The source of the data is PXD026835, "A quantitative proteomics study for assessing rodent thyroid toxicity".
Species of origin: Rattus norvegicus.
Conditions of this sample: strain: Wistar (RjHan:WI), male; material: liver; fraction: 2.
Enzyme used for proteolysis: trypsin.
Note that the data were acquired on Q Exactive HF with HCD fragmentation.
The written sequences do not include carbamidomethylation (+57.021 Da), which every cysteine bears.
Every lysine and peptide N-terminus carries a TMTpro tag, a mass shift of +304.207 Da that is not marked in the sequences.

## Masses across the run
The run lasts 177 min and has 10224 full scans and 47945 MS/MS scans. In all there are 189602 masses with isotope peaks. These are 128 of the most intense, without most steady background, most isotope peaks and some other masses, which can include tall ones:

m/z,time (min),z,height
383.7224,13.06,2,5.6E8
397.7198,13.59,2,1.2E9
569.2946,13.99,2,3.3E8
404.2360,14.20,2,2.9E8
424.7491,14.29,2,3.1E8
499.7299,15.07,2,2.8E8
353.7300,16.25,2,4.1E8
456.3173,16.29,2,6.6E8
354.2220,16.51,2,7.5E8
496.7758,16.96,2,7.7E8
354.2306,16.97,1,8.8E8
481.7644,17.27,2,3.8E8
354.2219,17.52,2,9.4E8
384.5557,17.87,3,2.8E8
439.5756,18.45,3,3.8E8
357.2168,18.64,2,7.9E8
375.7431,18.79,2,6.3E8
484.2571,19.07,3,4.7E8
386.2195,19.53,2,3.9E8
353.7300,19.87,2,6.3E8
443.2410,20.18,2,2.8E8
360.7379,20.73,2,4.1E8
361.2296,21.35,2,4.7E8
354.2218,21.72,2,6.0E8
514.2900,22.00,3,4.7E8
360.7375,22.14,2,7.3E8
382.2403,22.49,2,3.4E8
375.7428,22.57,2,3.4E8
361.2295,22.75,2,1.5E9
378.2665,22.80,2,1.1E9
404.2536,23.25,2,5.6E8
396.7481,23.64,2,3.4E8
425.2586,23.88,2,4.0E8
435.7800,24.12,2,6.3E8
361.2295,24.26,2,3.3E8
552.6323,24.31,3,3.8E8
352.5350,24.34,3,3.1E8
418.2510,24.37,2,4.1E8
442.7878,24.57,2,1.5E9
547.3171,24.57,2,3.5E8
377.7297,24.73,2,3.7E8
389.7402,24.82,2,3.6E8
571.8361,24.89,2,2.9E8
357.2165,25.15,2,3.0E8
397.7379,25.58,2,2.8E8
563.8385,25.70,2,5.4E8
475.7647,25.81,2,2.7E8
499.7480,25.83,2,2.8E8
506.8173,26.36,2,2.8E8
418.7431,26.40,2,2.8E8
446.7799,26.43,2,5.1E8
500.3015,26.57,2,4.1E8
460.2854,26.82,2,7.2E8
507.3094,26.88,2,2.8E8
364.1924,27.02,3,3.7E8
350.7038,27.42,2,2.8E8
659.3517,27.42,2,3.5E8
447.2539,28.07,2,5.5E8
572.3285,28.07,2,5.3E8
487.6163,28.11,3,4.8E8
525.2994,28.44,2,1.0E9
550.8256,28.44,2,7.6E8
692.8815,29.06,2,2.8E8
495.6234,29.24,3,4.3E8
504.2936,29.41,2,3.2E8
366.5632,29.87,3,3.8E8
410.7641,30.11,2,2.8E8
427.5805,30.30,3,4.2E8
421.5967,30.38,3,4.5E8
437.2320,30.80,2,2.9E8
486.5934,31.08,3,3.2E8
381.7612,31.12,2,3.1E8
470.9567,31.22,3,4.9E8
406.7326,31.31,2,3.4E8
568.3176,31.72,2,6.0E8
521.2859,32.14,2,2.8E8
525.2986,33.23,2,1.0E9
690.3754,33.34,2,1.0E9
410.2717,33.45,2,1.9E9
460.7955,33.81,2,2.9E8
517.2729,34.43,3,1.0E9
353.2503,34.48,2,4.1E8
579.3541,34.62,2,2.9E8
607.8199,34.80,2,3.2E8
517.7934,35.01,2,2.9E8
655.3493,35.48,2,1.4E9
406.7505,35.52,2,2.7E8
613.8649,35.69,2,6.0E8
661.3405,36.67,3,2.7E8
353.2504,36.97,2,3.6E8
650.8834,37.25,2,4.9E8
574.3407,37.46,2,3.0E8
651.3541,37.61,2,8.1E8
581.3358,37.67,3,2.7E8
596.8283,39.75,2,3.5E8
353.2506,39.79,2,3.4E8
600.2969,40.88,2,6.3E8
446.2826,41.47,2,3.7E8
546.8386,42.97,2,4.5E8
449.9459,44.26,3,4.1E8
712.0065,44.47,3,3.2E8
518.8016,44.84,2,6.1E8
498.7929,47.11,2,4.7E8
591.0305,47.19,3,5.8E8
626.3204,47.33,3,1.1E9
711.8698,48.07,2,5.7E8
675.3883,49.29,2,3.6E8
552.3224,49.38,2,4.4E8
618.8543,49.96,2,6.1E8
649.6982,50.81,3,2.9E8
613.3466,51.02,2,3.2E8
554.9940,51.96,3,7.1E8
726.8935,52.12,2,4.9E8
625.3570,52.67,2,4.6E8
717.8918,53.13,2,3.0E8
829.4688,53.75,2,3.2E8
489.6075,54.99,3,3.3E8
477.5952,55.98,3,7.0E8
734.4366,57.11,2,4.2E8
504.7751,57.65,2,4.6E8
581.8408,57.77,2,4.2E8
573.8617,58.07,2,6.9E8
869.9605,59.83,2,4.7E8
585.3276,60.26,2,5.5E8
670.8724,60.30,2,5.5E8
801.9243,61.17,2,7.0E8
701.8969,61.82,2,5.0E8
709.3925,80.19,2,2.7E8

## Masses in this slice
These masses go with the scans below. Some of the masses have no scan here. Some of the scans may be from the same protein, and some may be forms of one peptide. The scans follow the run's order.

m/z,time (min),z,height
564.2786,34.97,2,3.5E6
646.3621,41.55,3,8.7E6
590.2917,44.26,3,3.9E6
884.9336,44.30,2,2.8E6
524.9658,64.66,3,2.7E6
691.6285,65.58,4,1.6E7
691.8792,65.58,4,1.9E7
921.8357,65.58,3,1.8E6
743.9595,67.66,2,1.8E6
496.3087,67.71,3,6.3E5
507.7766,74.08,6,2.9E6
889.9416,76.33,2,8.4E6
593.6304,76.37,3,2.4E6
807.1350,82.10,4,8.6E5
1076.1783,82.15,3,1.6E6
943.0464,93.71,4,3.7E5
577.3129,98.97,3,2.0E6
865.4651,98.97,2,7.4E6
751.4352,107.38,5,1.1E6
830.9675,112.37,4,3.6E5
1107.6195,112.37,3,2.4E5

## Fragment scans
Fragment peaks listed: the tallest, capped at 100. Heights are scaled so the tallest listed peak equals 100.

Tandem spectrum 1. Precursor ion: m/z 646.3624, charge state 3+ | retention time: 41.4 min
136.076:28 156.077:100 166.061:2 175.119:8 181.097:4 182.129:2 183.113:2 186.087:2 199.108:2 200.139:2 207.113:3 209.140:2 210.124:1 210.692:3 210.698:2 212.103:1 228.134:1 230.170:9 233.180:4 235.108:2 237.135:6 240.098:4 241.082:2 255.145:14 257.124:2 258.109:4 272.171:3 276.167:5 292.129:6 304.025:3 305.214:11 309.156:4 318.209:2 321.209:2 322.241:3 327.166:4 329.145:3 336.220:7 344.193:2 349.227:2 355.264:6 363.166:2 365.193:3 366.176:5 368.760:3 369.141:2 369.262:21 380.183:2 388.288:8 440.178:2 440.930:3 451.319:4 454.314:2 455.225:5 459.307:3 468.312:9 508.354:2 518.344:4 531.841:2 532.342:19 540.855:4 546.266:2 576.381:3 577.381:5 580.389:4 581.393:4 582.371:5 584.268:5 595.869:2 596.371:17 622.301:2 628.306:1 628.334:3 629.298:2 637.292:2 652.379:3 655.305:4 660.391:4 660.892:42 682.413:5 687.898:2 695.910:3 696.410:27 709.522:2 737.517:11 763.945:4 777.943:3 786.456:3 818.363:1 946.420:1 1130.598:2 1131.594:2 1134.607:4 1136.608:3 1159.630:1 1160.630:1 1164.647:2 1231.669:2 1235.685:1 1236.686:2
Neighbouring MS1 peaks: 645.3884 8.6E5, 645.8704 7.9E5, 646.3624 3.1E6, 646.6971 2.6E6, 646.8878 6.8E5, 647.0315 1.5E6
Interpreted peaks: 156.077 (y(1)) | 255.145 (y(2)) | 546.266 (y(4)) | 309.156 (y(5)(2+)) | 737.517 (b(1)) | 369.262 (b(1)(2+)) | 468.312 (b(3)(2+)) | 532.342 (b(4)(2+)) | 596.371 (b(5)(2+)) | 660.892 (b(6)(2+)) | 696.410 (b(7)(2+)) | 777.943 (b(8)(2+)) | 237.135 (y(2)-18) | 365.193 (y(3)-18) | 366.176 (y(3)-17) | 459.307 (b(3)-18(2+)) | 652.379 (b(6)-17(2+)) | 687.898 (b(7)-17(2+)) | 709.522 (a(1)) | 181.097 (internal-PT-18) | 199.108 (internal-PT) | 200.139 (internal-QV-28) | 207.113 (internal-AY-28) | 228.134 (internal-QV) | 235.108 (internal-AY) | 240.098 (internal-QE-18) | 257.124 (internal-QQ) | 258.109 (internal-QE) | 292.129 (internal-YQ) | 327.166 (internal-PTQ) | 329.145 (internal-QEA) | 363.166 (internal-AYQ) | 455.225 (internal-PTQQ) | 584.268 (internal-PTQQE) | 655.305 (internal-PTQQEA) | 136.076 (immonium Y) | 305.214 (tag ion)
Call: KPTQQEAYQVH (0.99)

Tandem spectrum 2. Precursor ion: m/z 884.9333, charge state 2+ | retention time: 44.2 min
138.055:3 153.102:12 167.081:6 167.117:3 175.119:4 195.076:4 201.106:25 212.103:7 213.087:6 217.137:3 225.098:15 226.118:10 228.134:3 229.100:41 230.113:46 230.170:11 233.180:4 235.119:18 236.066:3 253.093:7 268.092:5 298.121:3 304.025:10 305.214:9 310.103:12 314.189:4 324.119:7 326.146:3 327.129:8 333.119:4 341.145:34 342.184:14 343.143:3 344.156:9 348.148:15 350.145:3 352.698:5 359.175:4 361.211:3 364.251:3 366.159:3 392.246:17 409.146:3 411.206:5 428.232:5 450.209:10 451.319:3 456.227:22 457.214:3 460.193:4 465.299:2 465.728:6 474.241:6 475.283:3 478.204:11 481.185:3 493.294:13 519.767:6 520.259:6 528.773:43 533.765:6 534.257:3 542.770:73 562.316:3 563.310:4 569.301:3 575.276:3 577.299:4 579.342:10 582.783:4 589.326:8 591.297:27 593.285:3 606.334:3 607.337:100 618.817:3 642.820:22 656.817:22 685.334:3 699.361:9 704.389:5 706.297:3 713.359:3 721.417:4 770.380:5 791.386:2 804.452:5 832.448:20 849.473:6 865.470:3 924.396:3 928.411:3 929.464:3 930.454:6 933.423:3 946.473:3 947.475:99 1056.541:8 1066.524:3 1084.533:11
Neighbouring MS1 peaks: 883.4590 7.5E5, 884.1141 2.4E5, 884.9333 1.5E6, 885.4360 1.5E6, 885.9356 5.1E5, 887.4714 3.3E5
Interpreted peaks: 230.113 (y(2)) | 344.156 (y(3)) | 685.334 (y(6)) | 392.246 (b(1)) | 493.294 (b(2)) | 607.337 (b(3)) | 704.389 (b(4)) | 832.448 (b(5)) | 947.475 (b(6)) | 1084.533 (b(7)) | 542.770 (b(7)(2+)) | 591.297 (b(8)(2+)) | 656.817 (b(9)(2+)) | 713.359 (b(10)(2+)) | 770.380 (b(11)(2+)) | 212.103 (y(2)-18) | 213.087 (y(2)-17) | 326.146 (y(3)-18) | 327.129 (y(3)-17) | 475.283 (b(2)-18) | 589.326 (b(3)-18) | 929.464 (b(6)-18) | 930.454 (b(6)-17) | 1066.524 (b(7)-18) | 533.765 (b(7)-18(2+)) | 534.257 (b(7)-17(2+)) | 582.783 (b(8)-17(2+)) | 364.251 (a(1)) | 465.299 (a(2)) | 579.342 (a(3)) | 804.452 (a(5)) | 1056.541 (a(7)) | 201.106 (internal-PM-28) | 225.098 (internal-DH-28) | 226.118 (internal-PQ) | 228.134 (internal-IN) | 229.100 (internal-PM) | 235.119 (internal-HP) | 253.093 (internal-DH) | 341.145 (internal-PQD) | 342.184 (internal-PMI) | 350.145 (internal-DHP) | 359.175 (internal-MIN) | 366.159 (internal-HPM) | 456.227 (internal-PMIN) | 478.204 (internal-PQDH) | 481.185 (internal-DHPM) | 706.297 (internal-PQDHPM) | 305.214 (tag ion)
Call: STNPQDHPMINPN (0.99)

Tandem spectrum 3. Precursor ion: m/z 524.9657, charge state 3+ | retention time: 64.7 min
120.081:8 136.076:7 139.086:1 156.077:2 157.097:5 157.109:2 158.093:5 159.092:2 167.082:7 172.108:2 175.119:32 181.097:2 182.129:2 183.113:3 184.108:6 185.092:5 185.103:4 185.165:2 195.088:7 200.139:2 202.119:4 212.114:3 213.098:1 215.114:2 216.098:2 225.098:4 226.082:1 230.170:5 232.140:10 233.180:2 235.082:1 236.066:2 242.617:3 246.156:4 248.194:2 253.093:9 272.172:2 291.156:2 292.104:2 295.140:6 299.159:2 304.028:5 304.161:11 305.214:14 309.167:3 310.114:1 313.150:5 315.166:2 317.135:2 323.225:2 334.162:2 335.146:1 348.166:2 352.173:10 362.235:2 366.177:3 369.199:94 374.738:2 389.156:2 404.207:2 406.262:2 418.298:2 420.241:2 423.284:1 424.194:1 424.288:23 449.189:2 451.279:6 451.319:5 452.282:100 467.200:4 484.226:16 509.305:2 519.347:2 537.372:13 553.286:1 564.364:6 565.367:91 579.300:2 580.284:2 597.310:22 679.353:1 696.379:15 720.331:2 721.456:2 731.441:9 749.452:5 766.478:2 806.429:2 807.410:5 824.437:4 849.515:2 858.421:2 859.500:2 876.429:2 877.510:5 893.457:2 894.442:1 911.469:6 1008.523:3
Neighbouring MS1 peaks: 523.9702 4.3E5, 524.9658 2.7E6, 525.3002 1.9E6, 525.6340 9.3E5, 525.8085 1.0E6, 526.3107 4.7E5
Interpreted peaks: 175.119 (y(1)) | 232.140 (y(2)) | 369.199 (y(3)) | 185.103 (y(3)(2+)) | 484.226 (y(4)) | 242.617 (y(4)(2+)) | 597.310 (y(5)) | 299.159 (y(5)(2+)) | 696.379 (y(6)) | 824.437 (y(7)) | 911.469 (y(8)) | 1008.523 (y(9)) | 452.282 (b(1)) | 565.367 (b(2)) | 749.452 (b(4)) | 877.510 (b(5)) | 157.109 (y(1)-18) | 158.093 (y(1)-17) | 215.114 (y(2)-17) | 352.173 (y(3)-17) | 467.200 (y(4)-17) | 579.300 (y(5)-18) | 580.284 (y(5)-17) | 679.353 (y(6)-17) | 806.429 (y(7)-18) | 807.410 (y(7)-17) | 404.207 (y(7)-17(2+)) | 893.457 (y(8)-18) | 894.442 (y(8)-17) | 731.441 (b(4)-18) | 859.500 (b(5)-18) | 424.288 (a(1)) | 537.372 (a(2)) | 721.456 (a(4)) | 849.515 (a(5)) | 157.097 (internal-PS-28) | 167.082 (internal-PS-18) | 185.092 (internal-PS) | 195.088 (internal-HG) | 216.098 (internal-SQ) | 225.098 (internal-DH-28) | 253.093 (internal-DH) | 295.140 (internal-PSQ-18) | 310.114 (internal-DHG) | 313.150 (internal-PSQ) | 315.166 (internal-SQV) | 366.177 (internal-IDH) | 120.081 (immonium F) | 305.214 (tag ion)
Call: FLPSQVIDHGR (0.99)

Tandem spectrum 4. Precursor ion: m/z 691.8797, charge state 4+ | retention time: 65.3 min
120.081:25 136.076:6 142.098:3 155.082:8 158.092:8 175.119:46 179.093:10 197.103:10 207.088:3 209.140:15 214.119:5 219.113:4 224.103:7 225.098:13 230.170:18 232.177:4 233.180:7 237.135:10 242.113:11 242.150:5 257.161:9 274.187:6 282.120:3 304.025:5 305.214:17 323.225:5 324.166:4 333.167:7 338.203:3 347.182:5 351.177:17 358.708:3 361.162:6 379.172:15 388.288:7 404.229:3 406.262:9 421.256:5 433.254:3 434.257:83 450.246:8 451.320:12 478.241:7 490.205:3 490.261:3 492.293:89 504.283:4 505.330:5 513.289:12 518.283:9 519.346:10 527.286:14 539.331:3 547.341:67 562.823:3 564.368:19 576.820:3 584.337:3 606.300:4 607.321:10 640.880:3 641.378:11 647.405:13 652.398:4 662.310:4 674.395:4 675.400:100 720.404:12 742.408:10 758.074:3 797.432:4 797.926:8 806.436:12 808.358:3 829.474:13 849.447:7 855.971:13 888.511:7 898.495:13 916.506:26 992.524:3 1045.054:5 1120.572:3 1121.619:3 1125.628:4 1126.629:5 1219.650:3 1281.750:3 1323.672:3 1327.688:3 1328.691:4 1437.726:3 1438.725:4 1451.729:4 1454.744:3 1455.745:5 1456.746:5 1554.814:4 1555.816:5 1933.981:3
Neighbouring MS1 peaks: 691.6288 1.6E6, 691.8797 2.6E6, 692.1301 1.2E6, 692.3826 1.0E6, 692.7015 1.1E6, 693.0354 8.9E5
Interpreted peaks: 175.119 (y(1)) | 274.187 (y(2)) | 421.256 (y(3)) | 492.293 (y(4)) | 607.321 (y(5)) | 720.404 (y(6)) | 849.447 (y(7)) | 1281.750 (y(8)) | 641.378 (y(8)(2+)) | 742.408 (y(10)(2+)) | 806.436 (y(11)(2+)) | 855.971 (y(12)(2+)) | 1045.054 (y(16)(2+)) | 434.257 (b(1)) | 547.341 (b(2)) | 675.400 (b(3)) | 829.474 (b(5)) | 916.506 (b(6)) | 527.286 (b(7)(2+)) | 576.820 (b(8)(2+)) | 758.074 (b(15)(3+)) | 158.092 (y(1)-17) | 257.161 (y(2)-17) | 404.229 (y(3)-17) | 797.432 (y(11)-18(2+)) | 797.926 (y(11)-17(2+)) | 898.495 (b(6)-18) | 518.283 (b(7)-18(2+)) | 406.262 (a(1)) | 519.346 (a(2)) | 647.405 (a(3)) | 888.511 (a(6)) | 155.082 (internal-PG) | 197.103 (internal-SH-28) | 207.088 (internal-SH-18) | 209.140 (internal-HV-28) | 219.113 (internal-AF) | 224.103 (internal-PGS-18) | 225.098 (internal-SH) | 237.135 (internal-HV) | 242.113 (internal-PGS) | 242.150 (internal-LQ) | 282.120 (internal-GSH) | 324.166 (internal-SHV) | 379.172 (internal-PGSH) | 478.241 (internal-PGSHV) | 606.300 (internal-PGSHVQ) | 120.081 (immonium F) | 305.214 (tag ion)
Call: ELQPGSHVQSDKEIDAFVR isolated at M+1 (0.99)

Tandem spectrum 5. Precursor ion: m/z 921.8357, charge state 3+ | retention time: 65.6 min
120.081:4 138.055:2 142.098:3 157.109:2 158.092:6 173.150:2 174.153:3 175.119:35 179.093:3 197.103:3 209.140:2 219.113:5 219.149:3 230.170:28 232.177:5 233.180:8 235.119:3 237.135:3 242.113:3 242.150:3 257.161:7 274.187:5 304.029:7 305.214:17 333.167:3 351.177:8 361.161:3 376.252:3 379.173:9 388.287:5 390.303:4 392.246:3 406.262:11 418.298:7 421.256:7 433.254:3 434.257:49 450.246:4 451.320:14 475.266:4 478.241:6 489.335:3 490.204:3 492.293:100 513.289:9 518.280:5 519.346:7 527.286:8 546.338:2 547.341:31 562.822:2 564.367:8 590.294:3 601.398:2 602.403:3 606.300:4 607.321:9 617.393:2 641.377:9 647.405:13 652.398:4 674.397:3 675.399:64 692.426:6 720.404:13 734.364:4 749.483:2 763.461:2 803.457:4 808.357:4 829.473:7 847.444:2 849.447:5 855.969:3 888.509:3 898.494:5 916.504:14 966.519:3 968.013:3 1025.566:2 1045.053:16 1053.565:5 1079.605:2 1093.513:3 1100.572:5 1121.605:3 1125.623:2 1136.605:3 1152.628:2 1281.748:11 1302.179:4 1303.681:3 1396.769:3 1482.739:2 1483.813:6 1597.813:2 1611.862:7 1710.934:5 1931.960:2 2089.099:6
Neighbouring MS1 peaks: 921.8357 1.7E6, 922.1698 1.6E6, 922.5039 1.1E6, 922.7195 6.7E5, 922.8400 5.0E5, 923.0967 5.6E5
Interpreted peaks: 175.119 (y(1)) | 274.187 (y(2)) | 421.256 (y(3)) | 492.293 (y(4)) | 607.321 (y(5)) | 720.404 (y(6)) | 849.447 (y(7)) | 1281.748 (y(8)) | 641.377 (y(8)(2+)) | 1396.769 (y(9)) | 1483.813 (y(10)) | 1611.862 (y(11)) | 1710.934 (y(12)) | 855.969 (y(12)(2+)) | 968.013 (y(14)(2+)) | 2089.099 (y(16)) | 1045.053 (y(16)(2+)) | 434.257 (b(1)) | 547.341 (b(2)) | 675.399 (b(3)) | 829.473 (b(5)) | 916.504 (b(6)) | 1053.565 (b(7)) | 527.286 (b(7)(2+)) | 1152.628 (b(8)) | 1482.739 (b(11)) | 1136.605 (b(15)(2+)) | 157.109 (y(1)-18) | 158.092 (y(1)-17) | 257.161 (y(2)-17) | 475.266 (y(4)-17) | 590.294 (y(5)-17) | 1100.572 (y(17)-17(2+)) | 898.494 (b(6)-18) | 518.280 (b(7)-18(2+)) | 406.262 (a(1)) | 519.346 (a(2)) | 647.405 (a(3)) | 888.509 (a(6)) | 1025.566 (a(7)) | 209.140 (internal-HV-28) | 219.113 (internal-AF) | 237.135 (internal-HV) | 242.113 (internal-PGS) | 242.150 (internal-LQ) | 379.173 (internal-PGSH) | 478.241 (internal-PGSHV) | 606.300 (internal-PGSHVQ) | 120.081 (immonium F) | 305.214 (tag ion)
Call: ELQPGSHVQSDKEIDAFVR (0.99)

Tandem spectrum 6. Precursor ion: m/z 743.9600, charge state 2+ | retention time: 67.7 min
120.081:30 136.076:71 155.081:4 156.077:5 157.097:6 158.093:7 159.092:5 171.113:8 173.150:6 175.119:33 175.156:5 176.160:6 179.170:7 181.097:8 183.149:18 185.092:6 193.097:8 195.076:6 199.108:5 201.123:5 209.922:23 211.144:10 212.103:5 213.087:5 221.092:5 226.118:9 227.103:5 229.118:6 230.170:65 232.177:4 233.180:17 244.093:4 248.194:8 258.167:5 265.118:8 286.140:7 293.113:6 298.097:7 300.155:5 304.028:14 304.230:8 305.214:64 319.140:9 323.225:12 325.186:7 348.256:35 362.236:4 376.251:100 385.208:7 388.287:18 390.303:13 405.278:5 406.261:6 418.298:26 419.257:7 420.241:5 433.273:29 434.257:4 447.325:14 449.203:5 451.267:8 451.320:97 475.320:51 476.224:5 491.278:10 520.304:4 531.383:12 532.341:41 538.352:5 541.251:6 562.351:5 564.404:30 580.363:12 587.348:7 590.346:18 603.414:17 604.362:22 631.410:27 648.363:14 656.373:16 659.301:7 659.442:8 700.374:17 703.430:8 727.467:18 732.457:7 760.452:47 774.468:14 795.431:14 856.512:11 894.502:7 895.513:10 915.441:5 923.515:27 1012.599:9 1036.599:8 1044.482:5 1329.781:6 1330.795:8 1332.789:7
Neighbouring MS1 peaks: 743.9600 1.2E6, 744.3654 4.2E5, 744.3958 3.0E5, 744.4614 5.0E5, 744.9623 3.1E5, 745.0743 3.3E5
Interpreted peaks: 451.320 (y(1)) | 564.404 (y(2)) | 727.467 (y(3)) | 856.512 (y(4)) | 1012.599 (y(6)) | 376.251 (b(1)) | 475.320 (b(2)) | 532.341 (b(3)) | 631.410 (b(4)) | 760.452 (b(5)) | 923.515 (b(6)) | 1036.599 (b(7)) | 420.241 (y(4)-17(2+)) | 348.256 (a(1)) | 447.325 (a(2)) | 603.414 (a(4)) | 732.457 (a(5)) | 286.140 (internal-GVE) | 385.208 (internal-VGVE) | 449.203 (internal-GVEY) | 136.076 (immonium Y) | 305.214 (tag ion)
Call: AVGVEYIK (0.99)

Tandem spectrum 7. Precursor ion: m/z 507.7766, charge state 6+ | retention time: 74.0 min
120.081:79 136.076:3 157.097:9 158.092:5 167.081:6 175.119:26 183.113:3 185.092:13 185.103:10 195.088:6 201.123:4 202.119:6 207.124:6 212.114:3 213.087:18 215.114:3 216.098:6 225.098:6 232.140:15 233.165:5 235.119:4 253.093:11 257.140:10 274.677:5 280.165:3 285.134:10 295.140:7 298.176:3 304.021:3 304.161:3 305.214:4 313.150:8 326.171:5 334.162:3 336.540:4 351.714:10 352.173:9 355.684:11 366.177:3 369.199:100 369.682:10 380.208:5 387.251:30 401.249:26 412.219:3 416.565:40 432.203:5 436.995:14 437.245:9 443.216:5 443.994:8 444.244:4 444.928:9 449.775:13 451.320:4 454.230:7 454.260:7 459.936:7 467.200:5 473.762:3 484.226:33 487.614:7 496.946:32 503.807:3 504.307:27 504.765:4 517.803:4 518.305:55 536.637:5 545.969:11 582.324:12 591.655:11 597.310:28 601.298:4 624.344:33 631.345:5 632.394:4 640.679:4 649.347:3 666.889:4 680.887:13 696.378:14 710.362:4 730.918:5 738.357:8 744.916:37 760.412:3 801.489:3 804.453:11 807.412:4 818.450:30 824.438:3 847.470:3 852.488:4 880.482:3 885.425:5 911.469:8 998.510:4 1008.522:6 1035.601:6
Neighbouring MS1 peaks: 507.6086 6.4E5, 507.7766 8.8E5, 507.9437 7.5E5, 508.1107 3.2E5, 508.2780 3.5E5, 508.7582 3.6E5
Interpreted peaks: 175.119 (y(1)) | 232.140 (y(2)) | 369.199 (y(3)) | 185.103 (y(3)(2+)) | 484.226 (y(4)) | 597.310 (y(5)) | 696.378 (y(6)) | 824.438 (y(7)) | 911.469 (y(8)) | 1008.522 (y(9)) | 504.765 (y(9)(2+)) | 274.677 (b(2)(2+)) | 351.714 (b(4)(2+)) | 801.489 (b(5)) | 401.249 (b(5)(2+)) | 449.775 (b(6)(2+)) | 1035.601 (b(7)) | 518.305 (b(7)(2+)) | 624.344 (b(9)(2+)) | 416.565 (b(9)(3+)) | 680.887 (b(10)(2+)) | 454.260 (b(10)(3+)) | 744.916 (b(11)(2+)) | 496.946 (b(11)(3+)) | 818.450 (b(12)(2+)) | 545.969 (b(12)(3+)) | 591.655 (b(13)(3+)) | 640.679 (b(14)(3+)) | 158.092 (y(1)-17) | 215.114 (y(2)-17) | 352.173 (y(3)-17) | 467.200 (y(4)-17) | 807.412 (y(7)-17) | 157.097 (internal-GV) | 167.081 (internal-PS-18) | 185.092 (internal-PS) | 195.088 (internal-HG) | 207.124 (internal-PH-28) | 213.087 (internal-PD) | 216.098 (internal-SQ) | 225.098 (internal-DH-28) | 235.119 (internal-PH) | 253.093 (internal-DH) | 257.140 (internal-FH-28) | 280.165 (internal-LPS-18) | 285.134 (internal-FH) | 295.140 (internal-PSQ-18) | 298.176 (internal-LPS) | 313.150 (internal-PSQ) | 326.171 (internal-PDI) | 366.177 (internal-IDH) | 412.219 (internal-PSQV) | 432.203 (internal-FHF) | 454.230 (internal-PDIQ) | 601.298 (internal-PDIQF) | 738.357 (internal-PDIQFH) | 120.081 (immonium F) | 305.214 (tag ion)
Call: SRPGVPHPDIQFHFLPSQVIDHGR isolated at M+1 (0.99)

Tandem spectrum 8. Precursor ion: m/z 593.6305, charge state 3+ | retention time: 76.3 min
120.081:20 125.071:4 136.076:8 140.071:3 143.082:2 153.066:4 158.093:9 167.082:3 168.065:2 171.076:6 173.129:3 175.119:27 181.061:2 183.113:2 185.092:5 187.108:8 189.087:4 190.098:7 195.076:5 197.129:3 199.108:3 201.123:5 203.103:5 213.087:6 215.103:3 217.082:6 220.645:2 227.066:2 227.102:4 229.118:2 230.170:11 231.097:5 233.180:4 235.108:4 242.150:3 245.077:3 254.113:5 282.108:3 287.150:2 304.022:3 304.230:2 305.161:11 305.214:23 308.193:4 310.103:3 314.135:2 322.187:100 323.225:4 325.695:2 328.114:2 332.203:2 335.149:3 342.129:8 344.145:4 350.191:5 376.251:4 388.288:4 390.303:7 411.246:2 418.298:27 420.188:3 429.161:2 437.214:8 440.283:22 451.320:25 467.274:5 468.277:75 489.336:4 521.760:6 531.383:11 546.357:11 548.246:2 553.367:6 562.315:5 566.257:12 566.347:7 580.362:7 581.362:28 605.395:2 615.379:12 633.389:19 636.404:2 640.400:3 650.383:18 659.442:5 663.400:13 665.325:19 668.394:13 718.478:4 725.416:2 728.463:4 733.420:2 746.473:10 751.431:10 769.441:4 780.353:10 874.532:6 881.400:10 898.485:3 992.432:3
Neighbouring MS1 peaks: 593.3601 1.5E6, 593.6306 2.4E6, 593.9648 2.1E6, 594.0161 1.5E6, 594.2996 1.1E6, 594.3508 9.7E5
Interpreted peaks: 175.119 (y(1)) | 322.187 (y(2)) | 437.214 (y(3)) | 566.257 (y(4)) | 665.325 (y(5)) | 780.353 (y(6)) | 881.400 (y(7)) | 468.277 (b(1)) | 581.362 (b(2)) | 668.394 (b(3)) | 769.441 (b(4)) | 898.485 (b(5)) | 158.093 (y(1)-17) | 305.161 (y(2)-17) | 420.188 (y(3)-17) | 548.246 (y(4)-18) | 992.432 (y(8)-18) | 650.383 (b(3)-18) | 751.431 (b(4)-18) | 440.283 (a(1)) | 553.367 (a(2)) | 640.400 (a(3)) | 171.076 (internal-ST-18) | 173.129 (internal-LS-28) | 183.113 (internal-LS-18) | 187.108 (internal-DV-28) | 189.087 (internal-ST) | 201.123 (internal-LS) | 203.103 (internal-TE-28) | 213.087 (internal-TE-18) | 215.103 (internal-DV) | 217.082 (internal-TD) | 227.066 (internal-ED-18) | 229.118 (internal-VE) | 231.097 (internal-TE) | 245.077 (internal-ED) | 344.145 (internal-DVE) | 120.081 (immonium F) | 136.076 (immonium Y) | 305.214 (tag ion)
Call: YLSTETDVEDFR (0.99)

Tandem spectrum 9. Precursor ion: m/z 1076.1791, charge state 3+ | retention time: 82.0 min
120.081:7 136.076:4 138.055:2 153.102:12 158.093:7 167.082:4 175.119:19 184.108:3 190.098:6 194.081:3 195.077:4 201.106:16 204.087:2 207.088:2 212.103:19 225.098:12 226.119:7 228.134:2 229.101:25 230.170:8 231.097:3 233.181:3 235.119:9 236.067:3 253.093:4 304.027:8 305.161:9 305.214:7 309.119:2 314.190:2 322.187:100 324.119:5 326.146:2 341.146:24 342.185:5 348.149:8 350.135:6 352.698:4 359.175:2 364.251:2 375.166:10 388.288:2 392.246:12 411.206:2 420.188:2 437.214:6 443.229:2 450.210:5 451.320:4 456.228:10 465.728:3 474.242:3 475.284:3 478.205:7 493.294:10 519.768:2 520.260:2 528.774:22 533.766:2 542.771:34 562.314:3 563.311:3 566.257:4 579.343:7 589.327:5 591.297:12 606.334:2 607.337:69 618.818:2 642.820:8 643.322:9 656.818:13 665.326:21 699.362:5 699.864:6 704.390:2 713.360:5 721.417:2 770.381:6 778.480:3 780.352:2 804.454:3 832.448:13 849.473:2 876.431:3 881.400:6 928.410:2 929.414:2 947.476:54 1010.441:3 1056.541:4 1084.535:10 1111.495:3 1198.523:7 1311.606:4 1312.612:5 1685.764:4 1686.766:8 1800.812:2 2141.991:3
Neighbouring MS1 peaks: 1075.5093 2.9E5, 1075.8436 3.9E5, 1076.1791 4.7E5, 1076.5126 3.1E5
Interpreted peaks: 175.119 (y(1)) | 322.187 (y(2)) | 437.214 (y(3)) | 566.257 (y(4)) | 665.326 (y(5)) | 780.352 (y(6)) | 881.400 (y(7)) | 1010.441 (y(8)) | 1111.495 (y(9)) | 1198.523 (y(10)) | 1311.606 (y(11)) | 1685.764 (y(14)) | 392.246 (b(1)) | 493.294 (b(2)) | 607.337 (b(3)) | 704.390 (b(4)) | 832.448 (b(5)) | 947.476 (b(6)) | 1084.535 (b(7)) | 542.771 (b(7)(2+)) | 591.297 (b(8)(2+)) | 656.818 (b(9)(2+)) | 713.360 (b(10)(2+)) | 770.381 (b(11)(2+)) | 158.093 (y(1)-17) | 305.161 (y(2)-17) | 420.188 (y(3)-17) | 475.284 (b(2)-18) | 589.327 (b(3)-18) | 533.766 (b(7)-18(2+)) | 364.251 (a(1)) | 579.343 (a(3)) | 804.454 (a(5)) | 1056.541 (a(7)) | 184.108 (internal-NP-28) | 201.106 (internal-PM-28) | 212.103 (internal-NP) | 225.098 (internal-DH-28) | 226.119 (internal-PQ) | 228.134 (internal-IN) | 229.101 (internal-PM) | 231.097 (internal-TE) | 235.119 (internal-HP) | 253.093 (internal-DH) | 326.146 (internal-NPN) | 341.146 (internal-PQD) | 342.185 (internal-PMI) | 359.175 (internal-MIN) | 375.166 (internal-PNY) | 456.228 (internal-PMIN) | 478.205 (internal-PQDH) | 120.081 (immonium F) | 136.076 (immonium Y) | 305.214 (tag ion) | 1312.612 (y(11) isotope) | 1686.766 (y(14) isotope)
Call: STNPQDHPMINPNYLSTETDVEDFR isolated at M+2 (0.98)

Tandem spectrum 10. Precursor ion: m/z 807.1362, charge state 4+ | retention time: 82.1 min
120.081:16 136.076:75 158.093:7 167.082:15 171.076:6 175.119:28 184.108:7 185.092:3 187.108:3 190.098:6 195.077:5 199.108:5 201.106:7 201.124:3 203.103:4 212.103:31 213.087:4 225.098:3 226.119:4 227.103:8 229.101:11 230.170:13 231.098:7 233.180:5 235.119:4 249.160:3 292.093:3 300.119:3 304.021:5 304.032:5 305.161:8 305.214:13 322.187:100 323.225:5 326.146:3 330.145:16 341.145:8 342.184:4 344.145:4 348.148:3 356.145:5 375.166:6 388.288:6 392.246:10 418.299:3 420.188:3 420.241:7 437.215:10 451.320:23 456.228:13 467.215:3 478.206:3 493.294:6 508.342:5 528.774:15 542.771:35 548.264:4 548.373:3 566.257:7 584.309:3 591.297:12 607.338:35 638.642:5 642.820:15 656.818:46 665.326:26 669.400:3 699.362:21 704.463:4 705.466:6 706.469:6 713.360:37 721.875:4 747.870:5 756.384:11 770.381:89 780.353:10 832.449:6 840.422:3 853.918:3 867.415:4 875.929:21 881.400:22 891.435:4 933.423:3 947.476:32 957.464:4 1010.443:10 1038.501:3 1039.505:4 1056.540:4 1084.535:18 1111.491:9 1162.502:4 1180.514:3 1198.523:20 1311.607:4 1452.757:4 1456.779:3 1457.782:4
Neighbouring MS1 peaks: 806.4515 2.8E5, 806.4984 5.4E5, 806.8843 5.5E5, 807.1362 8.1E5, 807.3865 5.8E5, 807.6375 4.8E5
Interpreted peaks: 175.119 (y(1)) | 322.187 (y(2)) | 437.215 (y(3)) | 566.257 (y(4)) | 665.326 (y(5)) | 780.353 (y(6)) | 881.400 (y(7)) | 1010.443 (y(8)) | 1111.491 (y(9)) | 1198.523 (y(10)) | 1311.607 (y(11)) | 392.246 (b(1)) | 493.294 (b(2)) | 607.338 (b(3)) | 832.449 (b(5)) | 947.476 (b(6)) | 1084.535 (b(7)) | 542.771 (b(7)(2+)) | 591.297 (b(8)(2+)) | 656.818 (b(9)(2+)) | 713.360 (b(10)(2+)) | 770.381 (b(11)(2+)) | 875.929 (b(13)(2+)) | 957.464 (b(14)(2+)) | 158.093 (y(1)-17) | 305.161 (y(2)-17) | 420.188 (y(3)-17) | 1180.514 (y(10)-18) | 867.415 (b(13)-17(2+)) | 1056.540 (a(7)) | 184.108 (internal-NP-28) | 201.106 (internal-PM-28) | 201.124 (internal-LS) | 203.103 (internal-TE-28) | 212.103 (internal-NP) | 213.087 (internal-TE-18) | 226.119 (internal-PQ) | 229.101 (internal-PM) | 231.098 (internal-TE) | 235.119 (internal-HP) | 326.146 (internal-NPN) | 341.145 (internal-PQD) | 342.184 (internal-PMI) | 344.145 (internal-DVE) | 375.166 (internal-PNY) | 456.228 (internal-PMIN) | 478.206 (internal-PQDH) | 120.081 (immonium F) | 136.076 (immonium Y) | 305.214 (tag ion)
Call: STNPQDHPMINPNYLSTETDVEDFR isolated at M+1 (0.99)

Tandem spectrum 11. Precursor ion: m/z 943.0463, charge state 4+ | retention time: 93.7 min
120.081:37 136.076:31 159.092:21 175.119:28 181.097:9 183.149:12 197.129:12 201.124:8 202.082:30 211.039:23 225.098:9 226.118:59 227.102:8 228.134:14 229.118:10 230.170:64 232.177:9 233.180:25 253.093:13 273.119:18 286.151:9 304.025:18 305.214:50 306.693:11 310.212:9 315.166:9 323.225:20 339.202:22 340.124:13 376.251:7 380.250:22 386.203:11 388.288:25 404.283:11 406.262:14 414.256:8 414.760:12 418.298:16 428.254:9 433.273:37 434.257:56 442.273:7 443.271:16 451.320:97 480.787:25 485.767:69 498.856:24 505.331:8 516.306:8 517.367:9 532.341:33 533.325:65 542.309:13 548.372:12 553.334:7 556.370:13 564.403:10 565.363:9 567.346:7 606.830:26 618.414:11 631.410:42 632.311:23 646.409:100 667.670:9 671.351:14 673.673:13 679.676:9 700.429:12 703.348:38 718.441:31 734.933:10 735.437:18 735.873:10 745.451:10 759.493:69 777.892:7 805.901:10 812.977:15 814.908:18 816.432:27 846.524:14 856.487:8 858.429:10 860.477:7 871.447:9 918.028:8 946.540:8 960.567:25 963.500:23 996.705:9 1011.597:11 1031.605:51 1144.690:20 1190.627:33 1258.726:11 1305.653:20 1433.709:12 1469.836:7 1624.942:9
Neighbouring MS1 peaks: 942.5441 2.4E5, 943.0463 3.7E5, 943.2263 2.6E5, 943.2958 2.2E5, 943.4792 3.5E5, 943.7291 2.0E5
Interpreted peaks: 451.320 (y(1)) | 996.705 (y(3)) | 498.856 (y(3)(2+)) | 556.370 (y(4)(2+)) | 433.273 (y(6)(3+)) | 734.933 (y(8)(2+)) | 1624.942 (y(10)) | 812.977 (y(10)(2+)) | 856.487 (y(11)(2+)) | 434.257 (b(1)) | 533.325 (b(2)) | 646.409 (b(3)) | 759.493 (b(4)) | 846.524 (b(5)) | 960.567 (b(7)) | 1031.605 (b(8)) | 1144.690 (b(9)) | 1258.726 (b(10)) | 406.262 (a(1)) | 505.331 (a(2)) | 618.414 (a(3)) | 202.082 (internal-SGG) | 273.119 (internal-SGGA) | 315.166 (internal-INS) | 339.202 (internal-PQL) | 386.203 (internal-AINS) | 305.214 (tag ion) | 735.437 (y(8)(2+) isotope)
Call: EVILSGGAINSPQLLM[+15.9949]LSGVGNADDLKK isolated at M+1 (0.90)

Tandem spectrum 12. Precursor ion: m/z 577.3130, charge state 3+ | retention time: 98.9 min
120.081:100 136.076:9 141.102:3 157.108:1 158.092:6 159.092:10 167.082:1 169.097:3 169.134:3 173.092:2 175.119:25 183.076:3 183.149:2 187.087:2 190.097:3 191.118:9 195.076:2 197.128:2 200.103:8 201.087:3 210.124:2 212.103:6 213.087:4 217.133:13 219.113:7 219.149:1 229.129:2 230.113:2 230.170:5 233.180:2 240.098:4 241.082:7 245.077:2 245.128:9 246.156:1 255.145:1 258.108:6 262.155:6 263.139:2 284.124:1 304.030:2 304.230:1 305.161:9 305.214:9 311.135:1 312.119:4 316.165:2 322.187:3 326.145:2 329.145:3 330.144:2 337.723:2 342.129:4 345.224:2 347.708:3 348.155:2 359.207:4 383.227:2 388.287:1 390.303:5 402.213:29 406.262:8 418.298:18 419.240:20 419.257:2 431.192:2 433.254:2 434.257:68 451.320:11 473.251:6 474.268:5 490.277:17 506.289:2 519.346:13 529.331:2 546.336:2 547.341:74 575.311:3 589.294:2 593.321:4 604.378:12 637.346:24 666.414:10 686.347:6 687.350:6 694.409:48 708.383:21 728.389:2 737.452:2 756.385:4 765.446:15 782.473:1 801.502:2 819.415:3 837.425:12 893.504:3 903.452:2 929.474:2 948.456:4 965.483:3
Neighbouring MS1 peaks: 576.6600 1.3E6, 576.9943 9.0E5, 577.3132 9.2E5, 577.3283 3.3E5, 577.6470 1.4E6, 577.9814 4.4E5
Interpreted peaks: 175.119 (y(1)) | 322.187 (y(2)) | 419.240 (y(3)) | 210.124 (y(3)(2+)) | 490.277 (y(4)) | 637.346 (y(5)) | 708.383 (y(6)) | 837.425 (y(7)) | 965.483 (y(8)) | 434.257 (b(1)) | 547.341 (b(2)) | 694.409 (b(3)) | 765.446 (b(4)) | 893.504 (b(5)) | 157.108 (y(1)-18) | 158.092 (y(1)-17) | 305.161 (y(2)-17) | 402.213 (y(3)-17) | 473.251 (y(4)-17) | 819.415 (y(7)-18) | 948.456 (y(8)-17) | 529.331 (b(2)-18) | 406.262 (a(1)) | 519.346 (a(2)) | 666.414 (a(3)) | 737.452 (a(4)) | 141.102 (internal-AP-28) | 169.097 (internal-AP) | 173.092 (internal-EA-28) | 183.076 (internal-EA-18) | 191.118 (internal-FA-28) | 200.103 (internal-AQ) | 201.087 (internal-EA) | 217.133 (internal-PF-28) | 219.113 (internal-FA) | 230.113 (internal-QE-28) | 240.098 (internal-QE-18) | 245.128 (internal-PF) | 258.108 (internal-QE) | 311.135 (internal-AQE-18) | 316.165 (internal-FAP) | 329.145 (internal-AQE) | 330.144 (internal-EAF-18) | 348.155 (internal-EAF) | 120.081 (immonium F) | 305.214 (tag ion)
Call: EIFAQEAFAPFR (0.99)
Probably mixed in: LWPVLEPDEVAR [z=3] - 246.156 (y(2)) | 345.224 (y(3)) | 474.268 (y(4)) | 589.294 (y(5)) | 604.378 (b(2)) | 686.347 (y(6))

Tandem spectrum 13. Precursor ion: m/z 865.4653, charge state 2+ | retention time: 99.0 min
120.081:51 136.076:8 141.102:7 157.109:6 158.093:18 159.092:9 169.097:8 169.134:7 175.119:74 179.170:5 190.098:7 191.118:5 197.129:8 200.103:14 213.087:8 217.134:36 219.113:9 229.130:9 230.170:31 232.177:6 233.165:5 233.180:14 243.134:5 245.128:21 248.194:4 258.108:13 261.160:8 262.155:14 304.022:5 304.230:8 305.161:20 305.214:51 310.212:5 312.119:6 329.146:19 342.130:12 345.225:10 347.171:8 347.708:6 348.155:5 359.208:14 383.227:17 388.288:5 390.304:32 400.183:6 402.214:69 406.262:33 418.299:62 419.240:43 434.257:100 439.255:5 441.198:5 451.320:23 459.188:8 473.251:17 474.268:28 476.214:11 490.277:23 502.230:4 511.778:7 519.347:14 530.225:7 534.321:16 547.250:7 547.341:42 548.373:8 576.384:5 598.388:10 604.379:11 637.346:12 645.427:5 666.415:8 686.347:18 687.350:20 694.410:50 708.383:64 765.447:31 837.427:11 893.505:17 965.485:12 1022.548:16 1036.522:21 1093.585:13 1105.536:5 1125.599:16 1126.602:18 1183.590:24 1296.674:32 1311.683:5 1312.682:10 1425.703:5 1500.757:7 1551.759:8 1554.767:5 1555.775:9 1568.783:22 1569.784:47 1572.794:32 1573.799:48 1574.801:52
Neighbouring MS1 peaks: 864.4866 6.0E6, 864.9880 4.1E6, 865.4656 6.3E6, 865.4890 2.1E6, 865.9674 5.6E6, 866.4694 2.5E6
The same neutral mass as scan 12, in a different charge state and at about the same time. The peaks in common include that scan's b(5), y(1), y(3), y(4), y(5), y(6), y(7) and y(8).
Interpreted peaks: 175.119 (y(1)) | 419.240 (y(3)) | 490.277 (y(4)) | 637.346 (y(5)) | 708.383 (y(6)) | 837.427 (y(7)) | 965.485 (y(8)) | 1036.522 (y(9)) | 1183.590 (y(10)) | 1296.674 (y(11)) | 434.257 (b(1)) | 547.341 (b(2)) | 694.410 (b(3)) | 765.447 (b(4)) | 893.505 (b(5)) | 1022.548 (b(6)) | 1093.585 (b(7)) | 1311.683 (b(9)) | 157.109 (y(1)-18) | 158.093 (y(1)-17) | 305.161 (y(2)-17) | 402.214 (y(3)-17) | 473.251 (y(4)-17) | 406.262 (a(1)) | 519.347 (a(2)) | 666.415 (a(3)) | 141.102 (internal-AP-28) | 169.097 (internal-AP) | 191.118 (internal-FA-28) | 200.103 (internal-AQ) | 217.134 (internal-PF-28) | 219.113 (internal-FA) | 233.165 (internal-IF-28) | 245.128 (internal-PF) | 258.108 (internal-QE) | 261.160 (internal-IF) | 329.146 (internal-AQE) | 347.171 (internal-FAQ) | 348.155 (internal-EAF) | 400.183 (internal-AQEA) | 476.214 (internal-FAQE) | 120.081 (immonium F) | 305.214 (tag ion)
Call: EIFAQEAFAPFR (0.99)

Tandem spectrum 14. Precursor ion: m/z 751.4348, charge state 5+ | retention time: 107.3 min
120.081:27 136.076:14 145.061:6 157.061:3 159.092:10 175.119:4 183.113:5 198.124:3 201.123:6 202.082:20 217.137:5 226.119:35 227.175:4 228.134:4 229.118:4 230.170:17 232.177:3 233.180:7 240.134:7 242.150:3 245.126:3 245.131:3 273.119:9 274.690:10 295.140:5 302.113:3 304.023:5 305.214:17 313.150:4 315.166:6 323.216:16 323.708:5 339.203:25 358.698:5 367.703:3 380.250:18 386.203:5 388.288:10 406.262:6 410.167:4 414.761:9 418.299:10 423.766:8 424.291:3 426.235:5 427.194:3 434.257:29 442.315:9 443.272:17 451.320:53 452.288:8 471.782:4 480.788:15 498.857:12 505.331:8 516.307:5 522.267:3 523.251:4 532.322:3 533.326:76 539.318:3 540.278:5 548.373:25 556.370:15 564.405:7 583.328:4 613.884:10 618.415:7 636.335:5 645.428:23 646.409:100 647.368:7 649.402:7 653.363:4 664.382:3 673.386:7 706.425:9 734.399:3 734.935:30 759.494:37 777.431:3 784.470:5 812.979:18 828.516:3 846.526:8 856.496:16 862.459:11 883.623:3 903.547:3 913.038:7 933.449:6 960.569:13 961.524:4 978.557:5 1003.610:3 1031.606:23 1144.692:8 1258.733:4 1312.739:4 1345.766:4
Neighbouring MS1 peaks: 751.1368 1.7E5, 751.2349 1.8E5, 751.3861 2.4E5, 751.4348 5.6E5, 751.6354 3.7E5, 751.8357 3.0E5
Interpreted peaks: 451.320 (y(1)) | 883.623 (y(2)) | 442.315 (y(2)(2+)) | 498.857 (y(3)(2+)) | 556.370 (y(4)(2+)) | 613.884 (y(5)(2+)) | 649.402 (y(6)(2+)) | 706.425 (y(7)(2+)) | 734.935 (y(8)(2+)) | 784.470 (y(9)(2+)) | 812.979 (y(10)(2+)) | 856.496 (y(11)(2+)) | 913.038 (y(12)(2+)) | 978.557 (y(13)(2+)) | 434.257 (b(1)) | 533.326 (b(2)) | 646.409 (b(3)) | 759.494 (b(4)) | 846.526 (b(5)) | 903.547 (b(6)) | 960.569 (b(7)) | 1031.606 (b(8)) | 1144.692 (b(9)) | 1258.733 (b(10)) | 1345.766 (b(11)) | 828.516 (b(5)-18) | 406.262 (a(1)) | 505.331 (a(2)) | 618.415 (a(3)) | 1003.610 (a(8)) | 145.061 (internal-SG) | 183.113 (internal-LS-18) | 198.124 (internal-PQ-28) | 201.123 (internal-LS) | 202.082 (internal-NS) | 217.137 (internal-LM-28) | 226.119 (internal-PQ) | 227.175 (internal-IL) | 228.134 (internal-IN) | 229.118 (internal-DL) | 242.150 (internal-QL) | 245.131 (internal-LM) | 273.119 (internal-SGGA) | 295.140 (internal-SPQ-18) | 313.150 (internal-SPQ) | 315.166 (internal-INS) | 339.203 (internal-PQL) | 386.203 (internal-AINS) | 426.235 (internal-SPQL) | 427.194 (internal-NSPQ) | 452.288 (internal-PQLL) | 583.328 (internal-PQLLM) | 305.214 (tag ion)
Call: EVILSGGAINSPQLLMLSGVGNADDLKK isolated at M+1 (0.98)

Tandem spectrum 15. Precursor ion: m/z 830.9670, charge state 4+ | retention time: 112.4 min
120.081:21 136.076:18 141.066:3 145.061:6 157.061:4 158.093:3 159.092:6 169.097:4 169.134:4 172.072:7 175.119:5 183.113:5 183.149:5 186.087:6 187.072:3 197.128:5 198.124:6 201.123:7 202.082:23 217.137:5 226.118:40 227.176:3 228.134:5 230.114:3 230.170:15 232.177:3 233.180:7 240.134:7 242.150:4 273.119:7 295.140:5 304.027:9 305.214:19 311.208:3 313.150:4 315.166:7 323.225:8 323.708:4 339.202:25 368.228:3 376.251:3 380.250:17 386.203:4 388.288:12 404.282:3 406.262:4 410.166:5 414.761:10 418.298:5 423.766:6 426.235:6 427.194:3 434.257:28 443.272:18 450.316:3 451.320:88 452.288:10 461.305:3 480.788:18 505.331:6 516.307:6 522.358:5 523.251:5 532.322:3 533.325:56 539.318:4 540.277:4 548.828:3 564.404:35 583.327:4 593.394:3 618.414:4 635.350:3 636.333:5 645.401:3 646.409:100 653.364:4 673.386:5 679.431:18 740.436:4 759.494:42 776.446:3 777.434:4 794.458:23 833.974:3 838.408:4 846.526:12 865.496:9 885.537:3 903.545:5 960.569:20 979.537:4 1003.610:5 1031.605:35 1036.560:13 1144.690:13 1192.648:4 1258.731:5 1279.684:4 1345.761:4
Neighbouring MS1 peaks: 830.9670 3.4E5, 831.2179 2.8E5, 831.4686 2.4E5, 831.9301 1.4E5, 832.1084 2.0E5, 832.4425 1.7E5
Interpreted peaks: 451.320 (y(1)) | 564.404 (y(2)) | 679.431 (y(3)) | 794.458 (y(4)) | 865.496 (y(5)) | 979.537 (y(6)) | 1036.560 (y(7)) | 1192.648 (y(9)) | 1279.684 (y(10)) | 434.257 (b(1)) | 533.325 (b(2)) | 646.409 (b(3)) | 759.494 (b(4)) | 846.526 (b(5)) | 903.545 (b(6)) | 960.569 (b(7)) | 1031.605 (b(8)) | 1144.690 (b(9)) | 1258.731 (b(10)) | 1345.761 (b(11)) | 776.446 (y(4)-18) | 777.434 (y(4)-17) | 885.537 (b(6)-18) | 406.262 (a(1)) | 505.331 (a(2)) | 618.414 (a(3)) | 1003.610 (a(8)) | 145.061 (internal-SG) | 158.093 (internal-NA-28) | 172.072 (internal-GN) | 183.113 (internal-LS-18) | 186.087 (internal-NA) | 187.072 (internal-AD) | 198.124 (internal-PQ-28) | 201.123 (internal-LS) | 202.082 (internal-NS) | 226.118 (internal-PQ) | 227.176 (internal-IL) | 228.134 (internal-IN) | 242.150 (internal-QL) | 273.119 (internal-SGGA) | 295.140 (internal-SPQ-18) | 313.150 (internal-SPQ) | 315.166 (internal-INS) | 339.202 (internal-PQL) | 386.203 (internal-AINS) | 426.235 (internal-SPQL) | 427.194 (internal-NSPQ) | 452.288 (internal-PQLL) | 583.327 (internal-PQLLM) | 305.214 (tag ion)
Call: EVILSGGAINSPQLLMLSGVGNADDLK isolated at M+1 (0.99)

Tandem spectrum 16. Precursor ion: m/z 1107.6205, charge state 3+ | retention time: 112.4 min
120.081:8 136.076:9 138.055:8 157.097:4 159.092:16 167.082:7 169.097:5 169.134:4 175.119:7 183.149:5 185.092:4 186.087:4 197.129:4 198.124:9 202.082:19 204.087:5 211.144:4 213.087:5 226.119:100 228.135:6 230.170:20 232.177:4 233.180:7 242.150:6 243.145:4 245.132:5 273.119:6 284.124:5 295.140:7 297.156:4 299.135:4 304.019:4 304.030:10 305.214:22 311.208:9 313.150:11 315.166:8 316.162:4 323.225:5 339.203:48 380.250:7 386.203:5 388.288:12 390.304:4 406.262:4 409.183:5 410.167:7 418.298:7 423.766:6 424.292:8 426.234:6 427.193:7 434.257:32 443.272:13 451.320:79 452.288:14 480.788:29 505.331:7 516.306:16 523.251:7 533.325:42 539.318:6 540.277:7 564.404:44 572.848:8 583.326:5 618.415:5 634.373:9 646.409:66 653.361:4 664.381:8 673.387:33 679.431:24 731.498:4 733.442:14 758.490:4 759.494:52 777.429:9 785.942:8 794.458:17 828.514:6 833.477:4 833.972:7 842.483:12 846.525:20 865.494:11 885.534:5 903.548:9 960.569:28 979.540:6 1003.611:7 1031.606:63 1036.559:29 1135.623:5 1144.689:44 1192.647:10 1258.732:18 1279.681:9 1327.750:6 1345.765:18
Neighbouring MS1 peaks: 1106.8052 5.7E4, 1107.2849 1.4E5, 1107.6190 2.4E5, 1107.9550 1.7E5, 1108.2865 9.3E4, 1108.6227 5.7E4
Interpreted peaks: 451.320 (y(1)) | 564.404 (y(2)) | 679.431 (y(3)) | 794.458 (y(4)) | 865.494 (y(5)) | 979.540 (y(6)) | 1036.559 (y(7)) | 1135.623 (y(8)) | 1192.647 (y(9)) | 1279.681 (y(10)) | 434.257 (b(1)) | 533.325 (b(2)) | 646.409 (b(3)) | 759.494 (b(4)) | 846.525 (b(5)) | 903.548 (b(6)) | 960.569 (b(7)) | 1031.606 (b(8)) | 1144.689 (b(9)) | 1258.732 (b(10)) | 1345.765 (b(11)) | 777.429 (y(4)-17) | 828.514 (b(5)-18) | 885.534 (b(6)-18) | 1327.750 (b(11)-18) | 406.262 (a(1)) | 505.331 (a(2)) | 618.415 (a(3)) | 731.498 (a(4)) | 1003.611 (a(8)) | 157.097 (internal-GV) | 167.082 (internal-SP-18) | 185.092 (internal-SP) | 186.087 (internal-NA) | 198.124 (internal-PQ-28) | 202.082 (internal-NS) | 226.119 (internal-PQ) | 228.135 (internal-IN) | 242.150 (internal-QL) | 245.132 (internal-LM) | 273.119 (internal-SGGA) | 295.140 (internal-SPQ-18) | 297.156 (internal-INS-18) | 299.135 (internal-NSP) | 313.150 (internal-SPQ) | 315.166 (internal-INS) | 339.203 (internal-PQL) | 386.203 (internal-AINS) | 426.234 (internal-SPQL) | 427.193 (internal-NSPQ) | 452.288 (internal-PQLL) | 583.326 (internal-PQLLM) | 305.214 (tag ion)
Call: EVILSGGAINSPQLLMLSGVGNADDLK isolated at M+1 (0.99)

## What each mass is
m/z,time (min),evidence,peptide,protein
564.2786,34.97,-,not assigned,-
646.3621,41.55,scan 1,KPTQQEAYQVH,Chdh
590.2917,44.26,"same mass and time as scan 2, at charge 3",STNPQDHPMINPN,Chdh
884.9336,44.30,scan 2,STNPQDHPMINPN,Chdh
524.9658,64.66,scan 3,FLPSQVIDHGR,Chdh
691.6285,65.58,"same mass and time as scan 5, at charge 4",ELQPGSHVQSDKEIDAFVR,Chdh
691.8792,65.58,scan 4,ELQPGSHVQSDKEIDAFVR isolated at M+1,Chdh
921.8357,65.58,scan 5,ELQPGSHVQSDKEIDAFVR,Chdh
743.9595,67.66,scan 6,AVGVEYIK,Chdh
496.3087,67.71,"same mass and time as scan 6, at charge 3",AVGVEYIK,Chdh
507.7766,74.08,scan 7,SRPGVPHPDIQFHFLPSQVIDHGR isolated at M+1,Chdh
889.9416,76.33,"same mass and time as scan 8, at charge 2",YLSTETDVEDFR,Chdh
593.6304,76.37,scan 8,YLSTETDVEDFR,Chdh
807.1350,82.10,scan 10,STNPQDHPMINPNYLSTETDVEDFR isolated at M+1,Chdh
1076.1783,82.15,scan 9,STNPQDHPMINPNYLSTETDVEDFR isolated at M+2,Chdh
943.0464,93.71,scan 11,EVILSGGAINSPQLLM[+15.9949]LSGVGNADDLKK isolated at M+1,Chdh
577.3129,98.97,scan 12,EIFAQEAFAPFR,Chdh
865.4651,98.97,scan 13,EIFAQEAFAPFR,Chdh
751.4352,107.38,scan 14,EVILSGGAINSPQLLMLSGVGNADDLKK isolated at M+1,Chdh
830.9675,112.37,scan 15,EVILSGGAINSPQLLMLSGVGNADDLK isolated at M+1,Chdh
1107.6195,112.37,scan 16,EVILSGGAINSPQLLMLSGVGNADDLK isolated at M+1,Chdh

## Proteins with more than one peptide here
- Scans 1, 2, 3, 4, 5, 6, 7, 8, 9, 10, 11, 12, 13, 14, 15 and 16: 11 peptides of Choline dehydrogenase, mitochondrial (Chdh, Q6UPE0). These scans cover residues 277-284, 296-323, 394-428, 444-468, 476-487 and 490-508 of its 599 residues.